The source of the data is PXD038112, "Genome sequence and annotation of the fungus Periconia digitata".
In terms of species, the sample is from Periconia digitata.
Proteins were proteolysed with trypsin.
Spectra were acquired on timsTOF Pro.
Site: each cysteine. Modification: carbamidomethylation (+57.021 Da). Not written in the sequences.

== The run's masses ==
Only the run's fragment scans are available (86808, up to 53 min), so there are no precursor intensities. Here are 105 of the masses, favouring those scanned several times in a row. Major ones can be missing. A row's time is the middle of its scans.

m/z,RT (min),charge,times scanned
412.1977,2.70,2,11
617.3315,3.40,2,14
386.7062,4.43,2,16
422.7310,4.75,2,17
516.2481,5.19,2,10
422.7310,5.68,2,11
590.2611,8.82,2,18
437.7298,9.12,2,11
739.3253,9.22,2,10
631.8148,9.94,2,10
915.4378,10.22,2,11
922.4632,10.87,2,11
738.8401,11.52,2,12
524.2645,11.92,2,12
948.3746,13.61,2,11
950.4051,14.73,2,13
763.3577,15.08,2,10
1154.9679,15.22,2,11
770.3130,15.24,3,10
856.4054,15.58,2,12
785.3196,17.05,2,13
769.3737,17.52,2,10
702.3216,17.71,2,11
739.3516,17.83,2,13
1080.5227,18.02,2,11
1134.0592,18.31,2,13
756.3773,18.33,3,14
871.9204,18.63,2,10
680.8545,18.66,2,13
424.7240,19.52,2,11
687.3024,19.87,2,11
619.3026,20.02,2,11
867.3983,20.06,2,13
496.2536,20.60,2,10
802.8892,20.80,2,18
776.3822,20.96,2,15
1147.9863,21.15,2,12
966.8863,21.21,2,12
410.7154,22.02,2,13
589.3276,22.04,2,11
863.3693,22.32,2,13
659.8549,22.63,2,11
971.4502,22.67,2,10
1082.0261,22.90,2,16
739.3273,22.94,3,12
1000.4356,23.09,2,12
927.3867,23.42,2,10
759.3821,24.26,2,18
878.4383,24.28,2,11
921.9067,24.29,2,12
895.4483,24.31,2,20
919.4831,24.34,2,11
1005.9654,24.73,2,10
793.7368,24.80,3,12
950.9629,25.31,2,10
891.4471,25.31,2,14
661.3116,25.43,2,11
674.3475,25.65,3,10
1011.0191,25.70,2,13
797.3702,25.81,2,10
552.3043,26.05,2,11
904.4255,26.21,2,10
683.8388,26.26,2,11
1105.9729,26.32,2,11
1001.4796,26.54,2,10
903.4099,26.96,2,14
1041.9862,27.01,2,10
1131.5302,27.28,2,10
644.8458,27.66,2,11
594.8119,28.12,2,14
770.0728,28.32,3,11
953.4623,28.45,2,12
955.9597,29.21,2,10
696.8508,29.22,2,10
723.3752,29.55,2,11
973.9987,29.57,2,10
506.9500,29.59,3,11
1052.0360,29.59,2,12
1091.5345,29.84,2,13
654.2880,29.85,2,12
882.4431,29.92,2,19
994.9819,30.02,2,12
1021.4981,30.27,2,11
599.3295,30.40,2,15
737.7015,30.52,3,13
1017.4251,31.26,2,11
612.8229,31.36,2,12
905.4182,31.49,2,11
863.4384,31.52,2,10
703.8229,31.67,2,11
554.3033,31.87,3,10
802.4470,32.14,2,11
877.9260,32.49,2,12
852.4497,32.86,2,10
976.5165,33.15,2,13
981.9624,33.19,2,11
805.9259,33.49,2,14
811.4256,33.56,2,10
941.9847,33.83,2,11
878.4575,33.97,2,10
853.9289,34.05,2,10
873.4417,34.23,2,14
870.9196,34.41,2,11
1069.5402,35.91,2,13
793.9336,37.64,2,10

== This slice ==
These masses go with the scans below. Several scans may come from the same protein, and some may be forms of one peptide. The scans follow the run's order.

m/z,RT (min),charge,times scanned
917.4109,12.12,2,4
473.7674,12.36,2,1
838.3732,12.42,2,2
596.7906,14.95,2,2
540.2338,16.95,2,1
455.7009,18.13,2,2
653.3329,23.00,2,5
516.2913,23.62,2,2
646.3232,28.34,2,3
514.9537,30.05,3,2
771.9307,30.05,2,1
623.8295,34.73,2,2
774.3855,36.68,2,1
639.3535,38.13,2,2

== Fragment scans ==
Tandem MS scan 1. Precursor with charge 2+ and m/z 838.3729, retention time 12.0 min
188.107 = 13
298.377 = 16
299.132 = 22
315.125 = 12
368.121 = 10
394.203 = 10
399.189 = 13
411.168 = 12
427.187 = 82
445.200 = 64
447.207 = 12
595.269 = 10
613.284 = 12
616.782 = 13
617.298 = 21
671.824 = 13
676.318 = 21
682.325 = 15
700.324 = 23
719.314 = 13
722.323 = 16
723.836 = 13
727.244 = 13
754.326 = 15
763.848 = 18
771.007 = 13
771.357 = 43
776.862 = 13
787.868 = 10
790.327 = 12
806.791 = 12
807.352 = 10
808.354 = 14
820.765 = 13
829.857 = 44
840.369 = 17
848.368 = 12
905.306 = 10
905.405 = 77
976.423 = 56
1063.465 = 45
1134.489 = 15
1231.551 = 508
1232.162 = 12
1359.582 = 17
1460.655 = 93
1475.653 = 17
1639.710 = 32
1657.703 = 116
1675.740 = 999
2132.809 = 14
Peak assignments: 676.32 -> y6, 848.37 -> y8, 905.41 -> y9, 976.42 -> y10, 1063.47 -> y11, 1134.49 -> y12, 1231.55 -> y13, 1359.58 -> y14, 1460.66 -> y15, 445.20 -> b4, 613.28 -> b6, 700.32 -> b7, 771.36 -> b8, 722.32 -> y15-NH3²⁺, 299.13 -> b3-H2O, 427.19 -> b4-H2O, 595.27 -> b6-H2O, 682.33 -> b7-H2O, 754.33 -> b8-NH3, 829.86 -> parent-NH3²⁺, 1675.74 -> parent
Best match: NTTQPASAGGDSDALDR
How sure: 99%
Protein: 26S proteasome regulatory subunit 4 homolog (PDIGIT_LOCUS6434, A0A9W4XQ74)

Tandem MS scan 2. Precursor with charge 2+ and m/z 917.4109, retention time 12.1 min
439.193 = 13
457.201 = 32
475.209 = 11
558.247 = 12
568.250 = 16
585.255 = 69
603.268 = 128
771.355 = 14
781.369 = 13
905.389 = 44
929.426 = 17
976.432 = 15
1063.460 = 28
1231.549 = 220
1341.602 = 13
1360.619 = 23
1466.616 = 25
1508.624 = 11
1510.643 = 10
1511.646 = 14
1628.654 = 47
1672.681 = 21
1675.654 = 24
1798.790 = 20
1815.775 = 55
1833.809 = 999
Compared with scan 1, the neutral mass is about 158.08 Da heavier. Shared peaks include that scan's y9, y10, y11 and y13. Shifted by that mass: scan 1's b4 to 603.27 (b6 here), b6 to 771.36 (b8 here), b8 to 929.43 (b10 here).
Peak assignments: 905.39 -> y9, 976.43 -> y10, 1063.46 -> y11, 1231.55 -> y13, 475.21 -> b5, 603.27 -> b6, 771.36 -> b8, 929.43 -> b10, 1341.60 -> y14-H2O, 457.20 -> b5-H2O, 585.26 -> b6-H2O, 1833.81 -> parent
Best match: ASNTTQPASAGGDSDALDR
How sure: 90%
Protein: 26S proteasome regulatory subunit 4 homolog (PDIGIT_LOCUS6434, A0A9W4XQ74)

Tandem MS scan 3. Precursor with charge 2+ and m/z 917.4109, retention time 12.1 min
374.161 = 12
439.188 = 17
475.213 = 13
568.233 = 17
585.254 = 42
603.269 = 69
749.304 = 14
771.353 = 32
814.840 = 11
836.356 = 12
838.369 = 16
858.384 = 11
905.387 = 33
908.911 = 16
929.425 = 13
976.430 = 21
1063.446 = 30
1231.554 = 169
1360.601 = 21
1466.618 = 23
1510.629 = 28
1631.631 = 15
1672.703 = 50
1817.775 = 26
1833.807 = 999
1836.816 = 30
The same precursor as scan 2 and at about the same time. The peaks in common include that scan's b5, b6, b8, b10, y9, y10, y11 and y13.
Peak assignments: 905.39 -> y9, 976.43 -> y10, 1063.45 -> y11, 1231.55 -> y13, 838.37 -> y17²⁺, 374.16 -> b4, 475.21 -> b5, 603.27 -> b6, 771.35 -> b8, 858.38 -> b9, 929.43 -> b10, 585.25 -> b6-H2O, 908.91 -> parent-NH3²⁺, 1833.81 -> parent
Best match: ASNTTQPASAGGDSDALDR
How sure: 90%
Protein: 26S proteasome regulatory subunit 4 homolog (PDIGIT_LOCUS6434, A0A9W4XQ74)

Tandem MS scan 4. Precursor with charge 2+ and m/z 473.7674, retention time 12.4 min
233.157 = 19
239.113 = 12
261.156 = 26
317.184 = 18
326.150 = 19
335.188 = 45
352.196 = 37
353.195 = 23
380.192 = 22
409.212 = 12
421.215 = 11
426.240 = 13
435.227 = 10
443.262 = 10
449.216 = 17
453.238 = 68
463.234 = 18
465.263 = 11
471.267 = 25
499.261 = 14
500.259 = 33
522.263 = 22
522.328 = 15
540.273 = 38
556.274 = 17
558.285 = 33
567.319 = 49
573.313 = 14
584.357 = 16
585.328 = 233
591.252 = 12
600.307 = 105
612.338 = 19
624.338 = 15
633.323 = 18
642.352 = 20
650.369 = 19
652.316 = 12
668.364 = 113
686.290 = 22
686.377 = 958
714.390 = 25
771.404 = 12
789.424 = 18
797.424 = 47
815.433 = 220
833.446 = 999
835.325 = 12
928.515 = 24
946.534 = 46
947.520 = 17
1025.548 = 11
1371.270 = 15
Peak assignments: 335.19 -> y3, 585.33 -> y5, 686.38 -> y6, 833.45 -> y7, 261.16 -> b2, 612.34 -> b5, 567.32 -> y5-H2O, 668.36 -> y6-H2O, 815.43 -> y7-H2O, 239.11 -> internal HT, 352.20 -> internal TLH, 453.24 -> internal TLHT, 499.26 -> internal FTLH
Best match: IFTLHTSK
How sure: 95%
Protein: 26S proteasome regulatory subunit 4 homolog (PDIGIT_LOCUS6434, A0A9W4XQ74)

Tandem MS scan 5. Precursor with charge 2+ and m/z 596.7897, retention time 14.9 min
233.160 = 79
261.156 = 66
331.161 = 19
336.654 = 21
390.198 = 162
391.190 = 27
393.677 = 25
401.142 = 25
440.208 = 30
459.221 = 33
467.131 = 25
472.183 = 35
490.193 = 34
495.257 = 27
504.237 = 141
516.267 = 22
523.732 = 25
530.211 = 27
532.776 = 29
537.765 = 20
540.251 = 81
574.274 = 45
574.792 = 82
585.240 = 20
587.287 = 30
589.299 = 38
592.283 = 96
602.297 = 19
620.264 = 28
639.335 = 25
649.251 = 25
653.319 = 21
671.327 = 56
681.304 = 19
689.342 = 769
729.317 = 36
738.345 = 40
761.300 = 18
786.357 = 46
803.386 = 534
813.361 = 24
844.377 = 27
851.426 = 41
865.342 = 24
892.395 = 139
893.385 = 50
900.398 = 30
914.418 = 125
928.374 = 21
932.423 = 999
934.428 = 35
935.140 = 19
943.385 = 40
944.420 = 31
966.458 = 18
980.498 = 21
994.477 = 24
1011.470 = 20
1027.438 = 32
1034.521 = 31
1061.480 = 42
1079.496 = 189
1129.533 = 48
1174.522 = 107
Peak assignments: 592.28 -> y5, 689.34 -> y6, 803.39 -> y7, 932.42 -> y8, 1079.50 -> y9, 540.25 -> y9²⁺, 261.16 -> b2, 390.20 -> b3, 504.24 -> b4, 844.38 -> b7, 574.27 -> y5-H2O, 671.33 -> y6-H2O, 336.65 -> y6-NH3²⁺, 786.36 -> y7-NH3, 393.68 -> y7-NH3²⁺, 914.42 -> y8-H2O, 1061.48 -> y9-H2O, 233.16 -> a2, 331.16 -> internal QTT
Best match: LFENPDQTTK
How sure: 99%
Protein: 26S proteasome regulatory subunit 4 homolog (PDIGIT_LOCUS6434, A0A9W4XQ74)

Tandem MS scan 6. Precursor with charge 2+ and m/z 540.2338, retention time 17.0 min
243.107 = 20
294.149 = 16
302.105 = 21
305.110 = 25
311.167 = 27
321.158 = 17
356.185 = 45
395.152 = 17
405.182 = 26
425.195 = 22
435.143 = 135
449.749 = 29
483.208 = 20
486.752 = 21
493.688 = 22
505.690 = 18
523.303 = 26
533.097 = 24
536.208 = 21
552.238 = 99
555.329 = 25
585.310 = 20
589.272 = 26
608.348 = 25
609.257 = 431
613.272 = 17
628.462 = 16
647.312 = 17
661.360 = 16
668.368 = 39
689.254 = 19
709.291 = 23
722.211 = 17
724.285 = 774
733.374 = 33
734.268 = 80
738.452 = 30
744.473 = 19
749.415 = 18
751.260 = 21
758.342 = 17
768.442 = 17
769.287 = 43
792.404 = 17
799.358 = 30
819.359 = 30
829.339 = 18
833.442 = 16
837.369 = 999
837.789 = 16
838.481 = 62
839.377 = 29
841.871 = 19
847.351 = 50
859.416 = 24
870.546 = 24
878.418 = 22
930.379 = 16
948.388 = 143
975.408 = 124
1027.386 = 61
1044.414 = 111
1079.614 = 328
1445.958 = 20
Peak assignments: 552.24 -> y4, 609.26 -> y5, 724.29 -> y6, 837.37 -> y7, 243.11 -> b2, 819.36 -> y7-H2O
Best match: NQLDGFDDR
How sure: 98%
Protein: 26S proteasome regulatory subunit 4 homolog (PDIGIT_LOCUS6434, A0A9W4XQ74)

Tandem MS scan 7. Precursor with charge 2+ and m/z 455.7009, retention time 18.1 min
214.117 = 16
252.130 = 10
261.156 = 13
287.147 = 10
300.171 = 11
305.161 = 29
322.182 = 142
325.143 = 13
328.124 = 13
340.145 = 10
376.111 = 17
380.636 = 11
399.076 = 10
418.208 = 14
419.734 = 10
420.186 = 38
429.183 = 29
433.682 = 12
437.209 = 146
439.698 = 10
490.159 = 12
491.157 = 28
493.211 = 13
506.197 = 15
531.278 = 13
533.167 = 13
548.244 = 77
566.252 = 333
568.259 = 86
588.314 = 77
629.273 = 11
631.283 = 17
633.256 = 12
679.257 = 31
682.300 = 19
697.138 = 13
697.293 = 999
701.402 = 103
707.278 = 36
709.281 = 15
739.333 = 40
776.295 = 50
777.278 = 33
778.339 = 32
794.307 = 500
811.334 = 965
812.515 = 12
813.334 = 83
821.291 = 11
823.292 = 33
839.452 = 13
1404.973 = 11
Peak assignments: 322.18 -> y2, 437.21 -> y3, 566.25 -> y4, 697.29 -> y5, 811.33 -> y6, 214.12 -> b2, 305.16 -> y2-NH3, 420.19 -> y3-NH3, 548.24 -> y4-H2O, 340.15 -> y5-H2O²⁺, 794.31 -> y6-NH3, 376.11 -> internal MED, 490.16 -> internal NMED
Best match: VNMEDFR
How sure: 99%
Protein: 26S proteasome regulatory subunit 4 homolog (PDIGIT_LOCUS6434, A0A9W4XQ74)

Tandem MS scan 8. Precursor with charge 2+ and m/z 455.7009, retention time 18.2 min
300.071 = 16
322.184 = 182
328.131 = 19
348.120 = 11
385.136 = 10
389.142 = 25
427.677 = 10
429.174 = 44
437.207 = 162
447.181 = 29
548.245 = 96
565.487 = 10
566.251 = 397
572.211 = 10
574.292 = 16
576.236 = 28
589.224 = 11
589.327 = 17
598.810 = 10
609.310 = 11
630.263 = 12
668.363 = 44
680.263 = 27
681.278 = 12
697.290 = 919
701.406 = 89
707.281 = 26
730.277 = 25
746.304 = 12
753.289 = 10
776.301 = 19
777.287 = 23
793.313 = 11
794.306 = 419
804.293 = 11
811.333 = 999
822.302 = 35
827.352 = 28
Same precursor as scan 7 and at about the same time. The peaks in common include scan 7's y2, y3, y4, y5 and y6.
Peak assignments: 322.18 -> y2, 437.21 -> y3, 566.25 -> y4, 697.29 -> y5, 811.33 -> y6, 589.22 -> b5, 548.25 -> y4-H2O, 680.26 -> y5-NH3, 794.31 -> y6-NH3, 328.13 -> b3-NH3
Best match: VNMEDFR
How sure: 99%
Protein: 26S proteasome regulatory subunit 4 homolog (PDIGIT_LOCUS6434, A0A9W4XQ74)

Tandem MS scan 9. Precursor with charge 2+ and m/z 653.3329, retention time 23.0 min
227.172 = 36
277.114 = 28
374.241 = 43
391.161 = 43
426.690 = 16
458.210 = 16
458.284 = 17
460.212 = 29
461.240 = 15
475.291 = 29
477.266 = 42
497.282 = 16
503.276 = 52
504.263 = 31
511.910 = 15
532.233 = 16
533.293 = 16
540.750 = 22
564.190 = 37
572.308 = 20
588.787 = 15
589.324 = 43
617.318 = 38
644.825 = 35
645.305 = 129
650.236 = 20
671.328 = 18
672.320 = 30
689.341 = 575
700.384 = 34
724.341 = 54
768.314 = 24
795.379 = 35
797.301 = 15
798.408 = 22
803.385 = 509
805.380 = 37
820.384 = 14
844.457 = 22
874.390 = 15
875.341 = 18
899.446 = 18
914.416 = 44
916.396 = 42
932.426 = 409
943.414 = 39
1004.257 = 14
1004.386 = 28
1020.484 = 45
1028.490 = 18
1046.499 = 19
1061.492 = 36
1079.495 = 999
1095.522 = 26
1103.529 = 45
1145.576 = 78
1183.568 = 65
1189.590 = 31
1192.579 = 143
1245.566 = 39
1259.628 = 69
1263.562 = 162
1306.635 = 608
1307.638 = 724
Compared with scan 5, this peptide measures about 113.09 Da heavier. Recurring here: that scan's y6, y7, y8 and y9. Shifted by that mass: scan 5's b2 to 374.24 (b3 here).
Peak assignments: 477.27 -> y4, 689.34 -> y6, 803.39 -> y7, 932.43 -> y8, 1079.50 -> y9, 1192.58 -> y10, 227.17 -> b2, 374.24 -> b3, 671.33 -> y6-H2O, 672.32 -> y6-NH3, 914.42 -> y8-H2O, 1061.49 -> y9-H2O, 644.83 -> parent-NH3²⁺, 277.11 -> internal FE, 391.16 -> internal FEN
Best match: ILFENPDQTTK
How sure: 99%
Protein: 26S proteasome regulatory subunit 4 homolog (PDIGIT_LOCUS6434, A0A9W4XQ74)

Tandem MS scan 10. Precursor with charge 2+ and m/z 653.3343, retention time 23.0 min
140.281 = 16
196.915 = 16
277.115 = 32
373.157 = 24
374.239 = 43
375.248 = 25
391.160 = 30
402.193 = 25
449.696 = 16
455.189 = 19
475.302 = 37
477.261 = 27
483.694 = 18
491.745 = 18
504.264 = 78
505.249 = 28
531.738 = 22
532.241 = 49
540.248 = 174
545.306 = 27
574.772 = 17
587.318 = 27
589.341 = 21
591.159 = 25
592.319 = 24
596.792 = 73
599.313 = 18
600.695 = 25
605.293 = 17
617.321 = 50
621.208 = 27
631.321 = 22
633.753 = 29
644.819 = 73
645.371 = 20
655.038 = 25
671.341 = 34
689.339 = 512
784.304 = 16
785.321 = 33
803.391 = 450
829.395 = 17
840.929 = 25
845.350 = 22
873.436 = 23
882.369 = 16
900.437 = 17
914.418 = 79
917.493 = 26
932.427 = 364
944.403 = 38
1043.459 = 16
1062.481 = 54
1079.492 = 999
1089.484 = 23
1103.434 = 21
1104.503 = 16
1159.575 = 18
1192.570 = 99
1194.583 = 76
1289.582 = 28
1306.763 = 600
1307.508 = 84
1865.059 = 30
Same precursor as scan 9 and at about the same time. Shared peaks include that scan's b3, y4, y6, y7, y8, y9 and y10.
Peak assignments: 477.26 -> y4, 689.34 -> y6, 803.39 -> y7, 402.19 -> y7²⁺, 932.43 -> y8, 1079.49 -> y9, 540.25 -> y9²⁺, 1192.57 -> y10, 596.79 -> y10²⁺, 374.24 -> b3, 617.32 -> b5, 829.40 -> b7, 671.34 -> y6-H2O, 914.42 -> y8-H2O, 1062.48 -> y9-NH3, 531.74 -> y9-NH3²⁺, 599.31 -> b5-H2O, 644.82 -> parent-NH3²⁺, 277.12 -> internal FE, 391.16 -> internal FEN
Best match: ILFENPDQTTK
How sure: 99%
Protein: 26S proteasome regulatory subunit 4 homolog (PDIGIT_LOCUS6434, A0A9W4XQ74)

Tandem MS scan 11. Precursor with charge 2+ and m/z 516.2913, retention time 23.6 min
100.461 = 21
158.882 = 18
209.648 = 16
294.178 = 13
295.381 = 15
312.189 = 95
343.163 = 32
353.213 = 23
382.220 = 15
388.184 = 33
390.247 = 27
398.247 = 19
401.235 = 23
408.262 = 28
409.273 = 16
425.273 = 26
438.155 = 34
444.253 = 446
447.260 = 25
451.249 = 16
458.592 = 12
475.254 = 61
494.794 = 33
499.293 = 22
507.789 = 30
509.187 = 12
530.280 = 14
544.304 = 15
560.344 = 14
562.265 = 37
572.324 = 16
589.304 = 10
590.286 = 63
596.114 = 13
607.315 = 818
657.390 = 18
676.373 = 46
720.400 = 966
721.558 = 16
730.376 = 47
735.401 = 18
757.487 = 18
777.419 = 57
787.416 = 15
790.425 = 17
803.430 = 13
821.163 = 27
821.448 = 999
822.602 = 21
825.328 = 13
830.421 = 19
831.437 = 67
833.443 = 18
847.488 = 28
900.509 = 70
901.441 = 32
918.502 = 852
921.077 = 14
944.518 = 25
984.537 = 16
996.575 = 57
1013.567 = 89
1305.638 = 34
Peak assignments: 444.25 -> y4, 607.32 -> y5, 720.40 -> y6, 821.45 -> y7, 918.50 -> y8, 312.19 -> b3, 425.27 -> b4, 589.30 -> y5-H2O, 590.29 -> y5-NH3, 803.43 -> y7-H2O, 294.18 -> b3-H2O, 475.25 -> internal PTIY
Best match: LPTIYPTAR
How sure: 99%
Protein: 26S proteasome regulatory subunit 4 homolog (PDIGIT_LOCUS6434, A0A9W4XQ74)

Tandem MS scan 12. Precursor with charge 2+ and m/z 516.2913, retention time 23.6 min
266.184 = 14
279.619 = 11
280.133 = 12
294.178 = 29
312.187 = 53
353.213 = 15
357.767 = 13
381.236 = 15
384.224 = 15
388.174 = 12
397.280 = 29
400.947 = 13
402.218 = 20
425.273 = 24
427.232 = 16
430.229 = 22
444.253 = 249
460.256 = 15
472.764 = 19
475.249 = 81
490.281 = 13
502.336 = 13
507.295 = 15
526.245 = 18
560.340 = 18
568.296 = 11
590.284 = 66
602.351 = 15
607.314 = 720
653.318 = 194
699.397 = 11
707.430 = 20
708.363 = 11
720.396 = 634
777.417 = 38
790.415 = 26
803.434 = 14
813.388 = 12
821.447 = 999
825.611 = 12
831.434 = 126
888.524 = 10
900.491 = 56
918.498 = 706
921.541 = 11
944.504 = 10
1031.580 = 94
The same precursor as scan 11 and at about the same time. Shared peaks include scan 11's b3, b4, y4, y5, y6, y7 and y8.
Peak assignments: 444.25 -> y4, 607.31 -> y5, 720.40 -> y6, 821.45 -> y7, 918.50 -> y8, 312.19 -> b3, 425.27 -> b4, 427.23 -> y4-NH3, 590.28 -> y5-NH3, 803.43 -> y7-H2O, 402.22 -> y7-H2O²⁺, 900.49 -> y8-H2O, 294.18 -> b3-H2O, 397.28 -> a4, 507.30 -> parent-H2O²⁺, 1031.58 -> parent, 475.25 -> internal PTIY
Best match: LPTIYPTAR
How sure: 99%
Protein: 26S proteasome regulatory subunit 4 homolog (PDIGIT_LOCUS6434, A0A9W4XQ74)

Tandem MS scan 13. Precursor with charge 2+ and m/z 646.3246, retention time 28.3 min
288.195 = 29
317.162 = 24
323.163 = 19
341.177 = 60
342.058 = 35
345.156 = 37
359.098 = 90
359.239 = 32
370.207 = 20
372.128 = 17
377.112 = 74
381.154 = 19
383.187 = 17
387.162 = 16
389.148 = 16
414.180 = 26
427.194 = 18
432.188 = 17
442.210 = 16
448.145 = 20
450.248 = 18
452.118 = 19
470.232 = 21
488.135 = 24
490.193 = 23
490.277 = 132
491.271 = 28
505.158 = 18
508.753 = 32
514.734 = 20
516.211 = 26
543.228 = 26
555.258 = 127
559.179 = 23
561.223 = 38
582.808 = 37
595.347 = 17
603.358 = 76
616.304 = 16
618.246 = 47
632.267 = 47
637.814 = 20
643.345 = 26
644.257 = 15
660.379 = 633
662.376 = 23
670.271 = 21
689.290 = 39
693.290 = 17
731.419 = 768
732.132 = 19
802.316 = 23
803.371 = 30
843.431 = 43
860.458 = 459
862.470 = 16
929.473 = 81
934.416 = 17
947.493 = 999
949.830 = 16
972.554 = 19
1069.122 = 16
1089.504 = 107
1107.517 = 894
Peak assignments: 359.24 -> y3, 490.28 -> y4, 603.36 -> y5, 660.38 -> y6, 731.42 -> y7, 860.46 -> y8, 947.49 -> y9, 1107.52 -> y10, 345.16 -> b3, 432.19 -> b4, 561.22 -> b5, 632.27 -> b6, 689.29 -> b7, 643.35 -> y6-NH3, 843.43 -> y8-NH3, 929.47 -> y9-H2O, 1089.50 -> y10-H2O, 414.18 -> b4-H2O, 317.16 -> a3, 637.81 -> parent-NH3²⁺, 359.10 -> internal CSE-H2O, 377.11 -> internal CSE, 448.15 -> internal CSEA, 490.19 -> internal ICSE
Best match: AICSEAGLMALR
How sure: 99%
Protein: 26S proteasome regulatory subunit 4 homolog (PDIGIT_LOCUS6434, A0A9W4XQ74)

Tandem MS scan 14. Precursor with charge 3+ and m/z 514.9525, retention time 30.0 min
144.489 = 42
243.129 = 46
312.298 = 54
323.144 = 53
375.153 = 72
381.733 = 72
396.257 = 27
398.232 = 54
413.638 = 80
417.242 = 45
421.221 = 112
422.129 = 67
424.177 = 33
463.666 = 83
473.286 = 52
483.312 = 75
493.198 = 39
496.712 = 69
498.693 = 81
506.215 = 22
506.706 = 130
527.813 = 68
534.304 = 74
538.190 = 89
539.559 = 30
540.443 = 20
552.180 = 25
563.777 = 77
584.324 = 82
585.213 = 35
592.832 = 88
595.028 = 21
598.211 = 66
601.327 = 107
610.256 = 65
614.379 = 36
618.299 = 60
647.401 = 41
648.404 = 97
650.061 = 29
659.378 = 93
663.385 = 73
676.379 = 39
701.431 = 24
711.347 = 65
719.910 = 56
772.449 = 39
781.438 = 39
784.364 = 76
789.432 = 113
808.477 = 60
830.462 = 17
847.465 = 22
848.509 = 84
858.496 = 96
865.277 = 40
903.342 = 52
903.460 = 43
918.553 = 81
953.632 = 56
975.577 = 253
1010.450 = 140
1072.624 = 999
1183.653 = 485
Peak assignments: 534.30 -> y4, 647.40 -> y5, 918.55 -> y8, 975.58 -> y9, 1072.62 -> y10, 601.33 -> y11²⁺, 527.81 -> y10-H2O²⁺, 1183.65 -> y11-H2O, 592.83 -> y11-NH3²⁺
Best match: DLLEPGASILLHHK
How sure: 90%
Protein: 26S proteasome regulatory subunit 4 homolog (PDIGIT_LOCUS6434, A0A9W4XQ74)

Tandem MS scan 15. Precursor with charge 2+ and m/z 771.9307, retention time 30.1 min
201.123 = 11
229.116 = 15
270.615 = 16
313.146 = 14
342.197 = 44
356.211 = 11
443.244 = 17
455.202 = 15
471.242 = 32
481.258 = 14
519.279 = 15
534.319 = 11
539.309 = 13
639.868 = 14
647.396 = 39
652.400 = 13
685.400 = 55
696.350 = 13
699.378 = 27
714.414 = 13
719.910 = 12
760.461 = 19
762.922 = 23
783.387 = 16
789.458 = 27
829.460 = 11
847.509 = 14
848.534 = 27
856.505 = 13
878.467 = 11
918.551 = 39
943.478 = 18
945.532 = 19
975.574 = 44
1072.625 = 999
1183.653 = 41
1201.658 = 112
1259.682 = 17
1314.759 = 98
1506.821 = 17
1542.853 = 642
The same neutral mass as scan 14, at another charge and at about the same time. The peaks in common include scan 14's y5, y8, y9 and y10.
Peak assignments: 534.32 -> y4, 647.40 -> y5, 847.51 -> y7, 918.55 -> y8, 975.57 -> y9, 1072.63 -> y10, 1201.66 -> y11, 1314.76 -> y12, 714.41 -> y13²⁺, 229.12 -> b2, 342.20 -> b3, 471.24 -> b4, 696.35 -> b7, 783.39 -> b8, 1259.68 -> b12, 1183.65 -> y11-H2O, 878.47 -> b9-H2O, 201.12 -> a2, 443.24 -> a4, 762.92 -> parent-H2O²⁺, 1542.85 -> parent, 313.15 -> internal PGAS
Best match: DLLEPGASILLHHK
How sure: 99%
Protein: 26S proteasome regulatory subunit 4 homolog (PDIGIT_LOCUS6434, A0A9W4XQ74)

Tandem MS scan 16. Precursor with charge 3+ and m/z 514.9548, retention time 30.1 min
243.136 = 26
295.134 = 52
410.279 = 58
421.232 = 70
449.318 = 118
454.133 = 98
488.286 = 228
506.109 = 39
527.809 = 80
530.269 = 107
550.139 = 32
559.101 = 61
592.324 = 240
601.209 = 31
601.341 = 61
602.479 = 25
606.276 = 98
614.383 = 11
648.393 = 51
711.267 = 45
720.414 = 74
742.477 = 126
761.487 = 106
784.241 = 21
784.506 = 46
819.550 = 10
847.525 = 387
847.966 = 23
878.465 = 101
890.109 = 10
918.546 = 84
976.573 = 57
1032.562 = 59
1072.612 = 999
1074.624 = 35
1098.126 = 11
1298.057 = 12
The same neutral mass as scan 15, at another charge and at about the same time. The peaks in common include scan 15's y7, y8 and y10.
Peak assignments: 421.23 -> y3, 847.53 -> y7, 918.55 -> y8, 488.29 -> y9²⁺, 1072.61 -> y10, 601.34 -> y11²⁺, 527.81 -> y10-H2O²⁺, 592.32 -> y11-H2O²⁺, 878.47 -> b9-H2O
Best match: DLLEPGASILLHHK
How sure: 90%
Protein: 26S proteasome regulatory subunit 4 homolog (PDIGIT_LOCUS6434, A0A9W4XQ74)

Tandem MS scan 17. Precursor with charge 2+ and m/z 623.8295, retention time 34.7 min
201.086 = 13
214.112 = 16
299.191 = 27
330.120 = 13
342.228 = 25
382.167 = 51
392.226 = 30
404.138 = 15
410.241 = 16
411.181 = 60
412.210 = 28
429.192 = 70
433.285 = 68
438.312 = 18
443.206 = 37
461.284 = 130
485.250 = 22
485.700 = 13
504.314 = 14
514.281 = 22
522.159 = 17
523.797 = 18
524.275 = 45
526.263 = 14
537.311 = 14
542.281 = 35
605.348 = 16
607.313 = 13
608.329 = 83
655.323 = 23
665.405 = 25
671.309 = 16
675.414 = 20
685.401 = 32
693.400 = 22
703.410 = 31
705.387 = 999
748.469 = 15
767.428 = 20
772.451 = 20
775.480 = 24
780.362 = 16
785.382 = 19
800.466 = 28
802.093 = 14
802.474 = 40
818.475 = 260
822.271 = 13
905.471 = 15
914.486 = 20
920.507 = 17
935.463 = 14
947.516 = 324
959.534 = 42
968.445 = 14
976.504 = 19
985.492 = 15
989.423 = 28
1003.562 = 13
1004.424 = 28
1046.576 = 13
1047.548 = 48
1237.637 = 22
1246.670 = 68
Peak assignments: 382.17 -> y3, 608.33 -> y5, 705.39 -> y6, 818.48 -> y7, 947.52 -> y8, 1046.58 -> y9, 523.80 -> y9²⁺, 201.09 -> b2, 429.19 -> b4, 542.28 -> b5, 800.47 -> y7-H2O, 411.18 -> b4-H2O, 524.28 -> b5-H2O, 514.28 -> a5, 461.28 -> internal PLLH
Best match: EAVELPLLHPE
How sure: 99%
Protein: 26S proteasome regulatory subunit 4 homolog (PDIGIT_LOCUS6434, A0A9W4XQ74)

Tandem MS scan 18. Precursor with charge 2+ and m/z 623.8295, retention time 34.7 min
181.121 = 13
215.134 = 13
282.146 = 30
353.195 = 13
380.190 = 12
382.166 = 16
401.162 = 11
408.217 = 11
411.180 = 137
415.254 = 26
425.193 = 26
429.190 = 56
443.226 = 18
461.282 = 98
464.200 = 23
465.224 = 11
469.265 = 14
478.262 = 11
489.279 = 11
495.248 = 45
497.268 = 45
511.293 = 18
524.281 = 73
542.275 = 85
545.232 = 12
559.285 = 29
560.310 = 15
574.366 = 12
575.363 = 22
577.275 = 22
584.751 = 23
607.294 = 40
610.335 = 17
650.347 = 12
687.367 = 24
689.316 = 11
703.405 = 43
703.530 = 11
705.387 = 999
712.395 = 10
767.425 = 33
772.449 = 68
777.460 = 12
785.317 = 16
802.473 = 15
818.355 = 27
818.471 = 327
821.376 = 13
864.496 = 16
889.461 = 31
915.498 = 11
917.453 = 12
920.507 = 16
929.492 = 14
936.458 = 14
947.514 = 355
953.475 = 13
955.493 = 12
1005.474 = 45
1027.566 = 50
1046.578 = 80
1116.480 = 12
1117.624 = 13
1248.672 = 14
Same precursor as scan 17 and at about the same time. Shared peaks include scan 17's b4, b5, y3, y6, y7, y8 and y9.
Peak assignments: 382.17 -> y3, 495.25 -> y4, 705.39 -> y6, 353.20 -> y6²⁺, 818.47 -> y7, 947.51 -> y8, 1046.58 -> y9, 1117.62 -> y10, 429.19 -> b4, 542.28 -> b5, 687.37 -> y6-H2O, 929.49 -> y8-H2O, 282.15 -> b3-H2O, 411.18 -> b4-H2O, 461.28 -> internal PLLH
Best match: EAVELPLLHPE
How sure: 99%
Protein: 26S proteasome regulatory subunit 4 homolog (PDIGIT_LOCUS6434, A0A9W4XQ74)

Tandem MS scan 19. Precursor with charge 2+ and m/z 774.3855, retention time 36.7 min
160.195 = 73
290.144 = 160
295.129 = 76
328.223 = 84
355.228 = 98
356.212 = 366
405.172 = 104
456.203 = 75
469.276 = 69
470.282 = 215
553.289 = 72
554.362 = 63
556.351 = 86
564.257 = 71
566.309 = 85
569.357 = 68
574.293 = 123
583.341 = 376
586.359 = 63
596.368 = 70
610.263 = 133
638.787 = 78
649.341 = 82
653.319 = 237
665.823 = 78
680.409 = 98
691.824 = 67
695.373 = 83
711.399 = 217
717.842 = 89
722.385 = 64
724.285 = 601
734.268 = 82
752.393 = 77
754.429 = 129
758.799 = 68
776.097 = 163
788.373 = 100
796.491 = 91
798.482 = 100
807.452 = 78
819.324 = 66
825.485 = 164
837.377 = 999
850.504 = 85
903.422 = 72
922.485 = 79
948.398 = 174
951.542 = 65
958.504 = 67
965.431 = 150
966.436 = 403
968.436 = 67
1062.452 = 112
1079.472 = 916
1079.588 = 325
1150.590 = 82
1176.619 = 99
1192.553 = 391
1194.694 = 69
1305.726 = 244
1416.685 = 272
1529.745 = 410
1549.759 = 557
Compared with scan 6, the neutral mass is about 468.30 Da heavier. The peaks in common include that scan's y6 and y7. Moved by the same mass: scan 6's b2 to 711.40 (b6 here).
Peak assignments: 290.14 -> y2, 405.17 -> y3, 724.29 -> y6, 837.38 -> y7, 965.43 -> y8, 1079.47 -> y9, 1192.55 -> y10, 653.32 -> y11²⁺, 717.84 -> y12²⁺, 356.21 -> b3, 583.34 -> b5, 711.40 -> b6, 948.40 -> y8-NH3, 1062.45 -> y9-NH3, 1416.69 -> y12-H2O, 566.31 -> b5-NH3, 807.45 -> b7-NH3, 922.49 -> b8-NH3, 328.22 -> a3, 469.28 -> internal LLNQ
Best match: LELLNQLDGFDDR
How sure: 99%
Protein: 26S proteasome regulatory subunit 4 homolog (PDIGIT_LOCUS6434, A0A9W4XQ74)

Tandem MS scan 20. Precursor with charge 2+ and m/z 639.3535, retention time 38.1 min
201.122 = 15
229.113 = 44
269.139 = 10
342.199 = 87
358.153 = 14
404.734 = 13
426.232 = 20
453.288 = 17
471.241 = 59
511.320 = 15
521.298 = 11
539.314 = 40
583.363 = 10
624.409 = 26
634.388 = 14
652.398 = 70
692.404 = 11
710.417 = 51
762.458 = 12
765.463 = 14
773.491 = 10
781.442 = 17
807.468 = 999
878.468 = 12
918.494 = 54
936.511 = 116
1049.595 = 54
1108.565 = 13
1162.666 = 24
Compared with scan 15, the neutral mass is about 265.15 Da lighter. Shared peaks include scan 15's b3 and b4. Moved by the same mass: scan 15's y9 to 710.42 (y7 here), y10 to 807.47 (y8 here), y11 to 936.51 (y9 here), y12 to 1049.60 (y10 here).
Peak assignments: 710.42 -> y7, 807.47 -> y8, 936.51 -> y9, 1049.60 -> y10, 1162.67 -> y11, 342.20 -> b3, 471.24 -> b4, 692.40 -> y7-H2O, 918.49 -> y9-H2O, 201.12 -> a2, 426.23 -> internal PGASI, 539.31 -> internal PGASIL
Best match: DLLEPGASILLH
How sure: 90%
Protein: 26S proteasome regulatory subunit 4 homolog (PDIGIT_LOCUS6434, A0A9W4XQ74)

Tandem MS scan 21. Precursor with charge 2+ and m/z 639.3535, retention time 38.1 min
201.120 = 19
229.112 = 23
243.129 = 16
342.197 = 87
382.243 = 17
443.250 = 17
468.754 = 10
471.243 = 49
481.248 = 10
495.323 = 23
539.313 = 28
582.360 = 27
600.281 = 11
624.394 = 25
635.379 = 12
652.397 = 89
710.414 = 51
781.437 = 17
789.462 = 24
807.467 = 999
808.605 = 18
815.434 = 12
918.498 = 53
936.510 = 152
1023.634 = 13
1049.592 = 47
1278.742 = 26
The same precursor as scan 20 and at about the same time. Shared peaks include that scan's b3, b4, y7, y8, y9 and y10.
Peak assignments: 382.24 -> y3, 495.32 -> y4, 582.36 -> y5, 710.41 -> y7, 807.47 -> y8, 936.51 -> y9, 468.75 -> y9²⁺, 1049.59 -> y10, 342.20 -> b3, 471.24 -> b4, 635.38 -> y6-H2O, 789.46 -> y8-H2O, 918.50 -> y9-H2O, 201.12 -> a2, 443.25 -> a4, 539.31 -> internal PGASIL
Best match: DLLEPGASILLH
How sure: 99%
Protein: 26S proteasome regulatory subunit 4 homolog (PDIGIT_LOCUS6434, A0A9W4XQ74)

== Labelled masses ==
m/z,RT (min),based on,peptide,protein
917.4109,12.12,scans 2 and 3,ASNTTQPASAGGDSDALDR,26S proteasome regulatory subunit 4 homolog (A0A9W4XQ74)
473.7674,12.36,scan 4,IFTLHTSK,26S proteasome regulatory subunit 4 homolog (A0A9W4XQ74)
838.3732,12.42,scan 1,NTTQPASAGGDSDALDR,26S proteasome regulatory subunit 4 homolog (A0A9W4XQ74)
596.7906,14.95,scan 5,LFENPDQTTK,26S proteasome regulatory subunit 4 homolog (A0A9W4XQ74)
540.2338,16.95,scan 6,NQLDGFDDR,26S proteasome regulatory subunit 4 homolog (A0A9W4XQ74)
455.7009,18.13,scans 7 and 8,VNMEDFR,26S proteasome regulatory subunit 4 homolog (A0A9W4XQ74)
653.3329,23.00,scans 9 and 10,ILFENPDQTTK,26S proteasome regulatory subunit 4 homolog (A0A9W4XQ74)
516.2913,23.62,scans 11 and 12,LPTIYPTAR,26S proteasome regulatory subunit 4 homolog (A0A9W4XQ74)
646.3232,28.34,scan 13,AICSEAGLMALR,26S proteasome regulatory subunit 4 homolog (A0A9W4XQ74)
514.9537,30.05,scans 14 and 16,DLLEPGASILLHHK,26S proteasome regulatory subunit 4 homolog (A0A9W4XQ74)
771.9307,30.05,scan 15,DLLEPGASILLHHK,26S proteasome regulatory subunit 4 homolog (A0A9W4XQ74)
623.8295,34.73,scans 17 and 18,EAVELPLLHPE,26S proteasome regulatory subunit 4 homolog (A0A9W4XQ74)
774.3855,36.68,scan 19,LELLNQLDGFDDR,26S proteasome regulatory subunit 4 homolog (A0A9W4XQ74)
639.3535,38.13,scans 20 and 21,DLLEPGASILLH,26S proteasome regulatory subunit 4 homolog (A0A9W4XQ74)

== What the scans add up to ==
- Scans 1, 2, 3, 4, 5, 6, 7, 8, 9, 10, 11, 12, 13, 14, 15, 16, 17, 18, 19, 20 and 21: 13 peptides of 26S proteasome regulatory subunit 4 homolog (PDIGIT_LOCUS6434, A0A9W4XQ74). These scans cover residues 54-62, 95-113, 164-177, 221-231, 332-344, 373-383, 386-393, 419-430 and 436-442 of its 462 residues.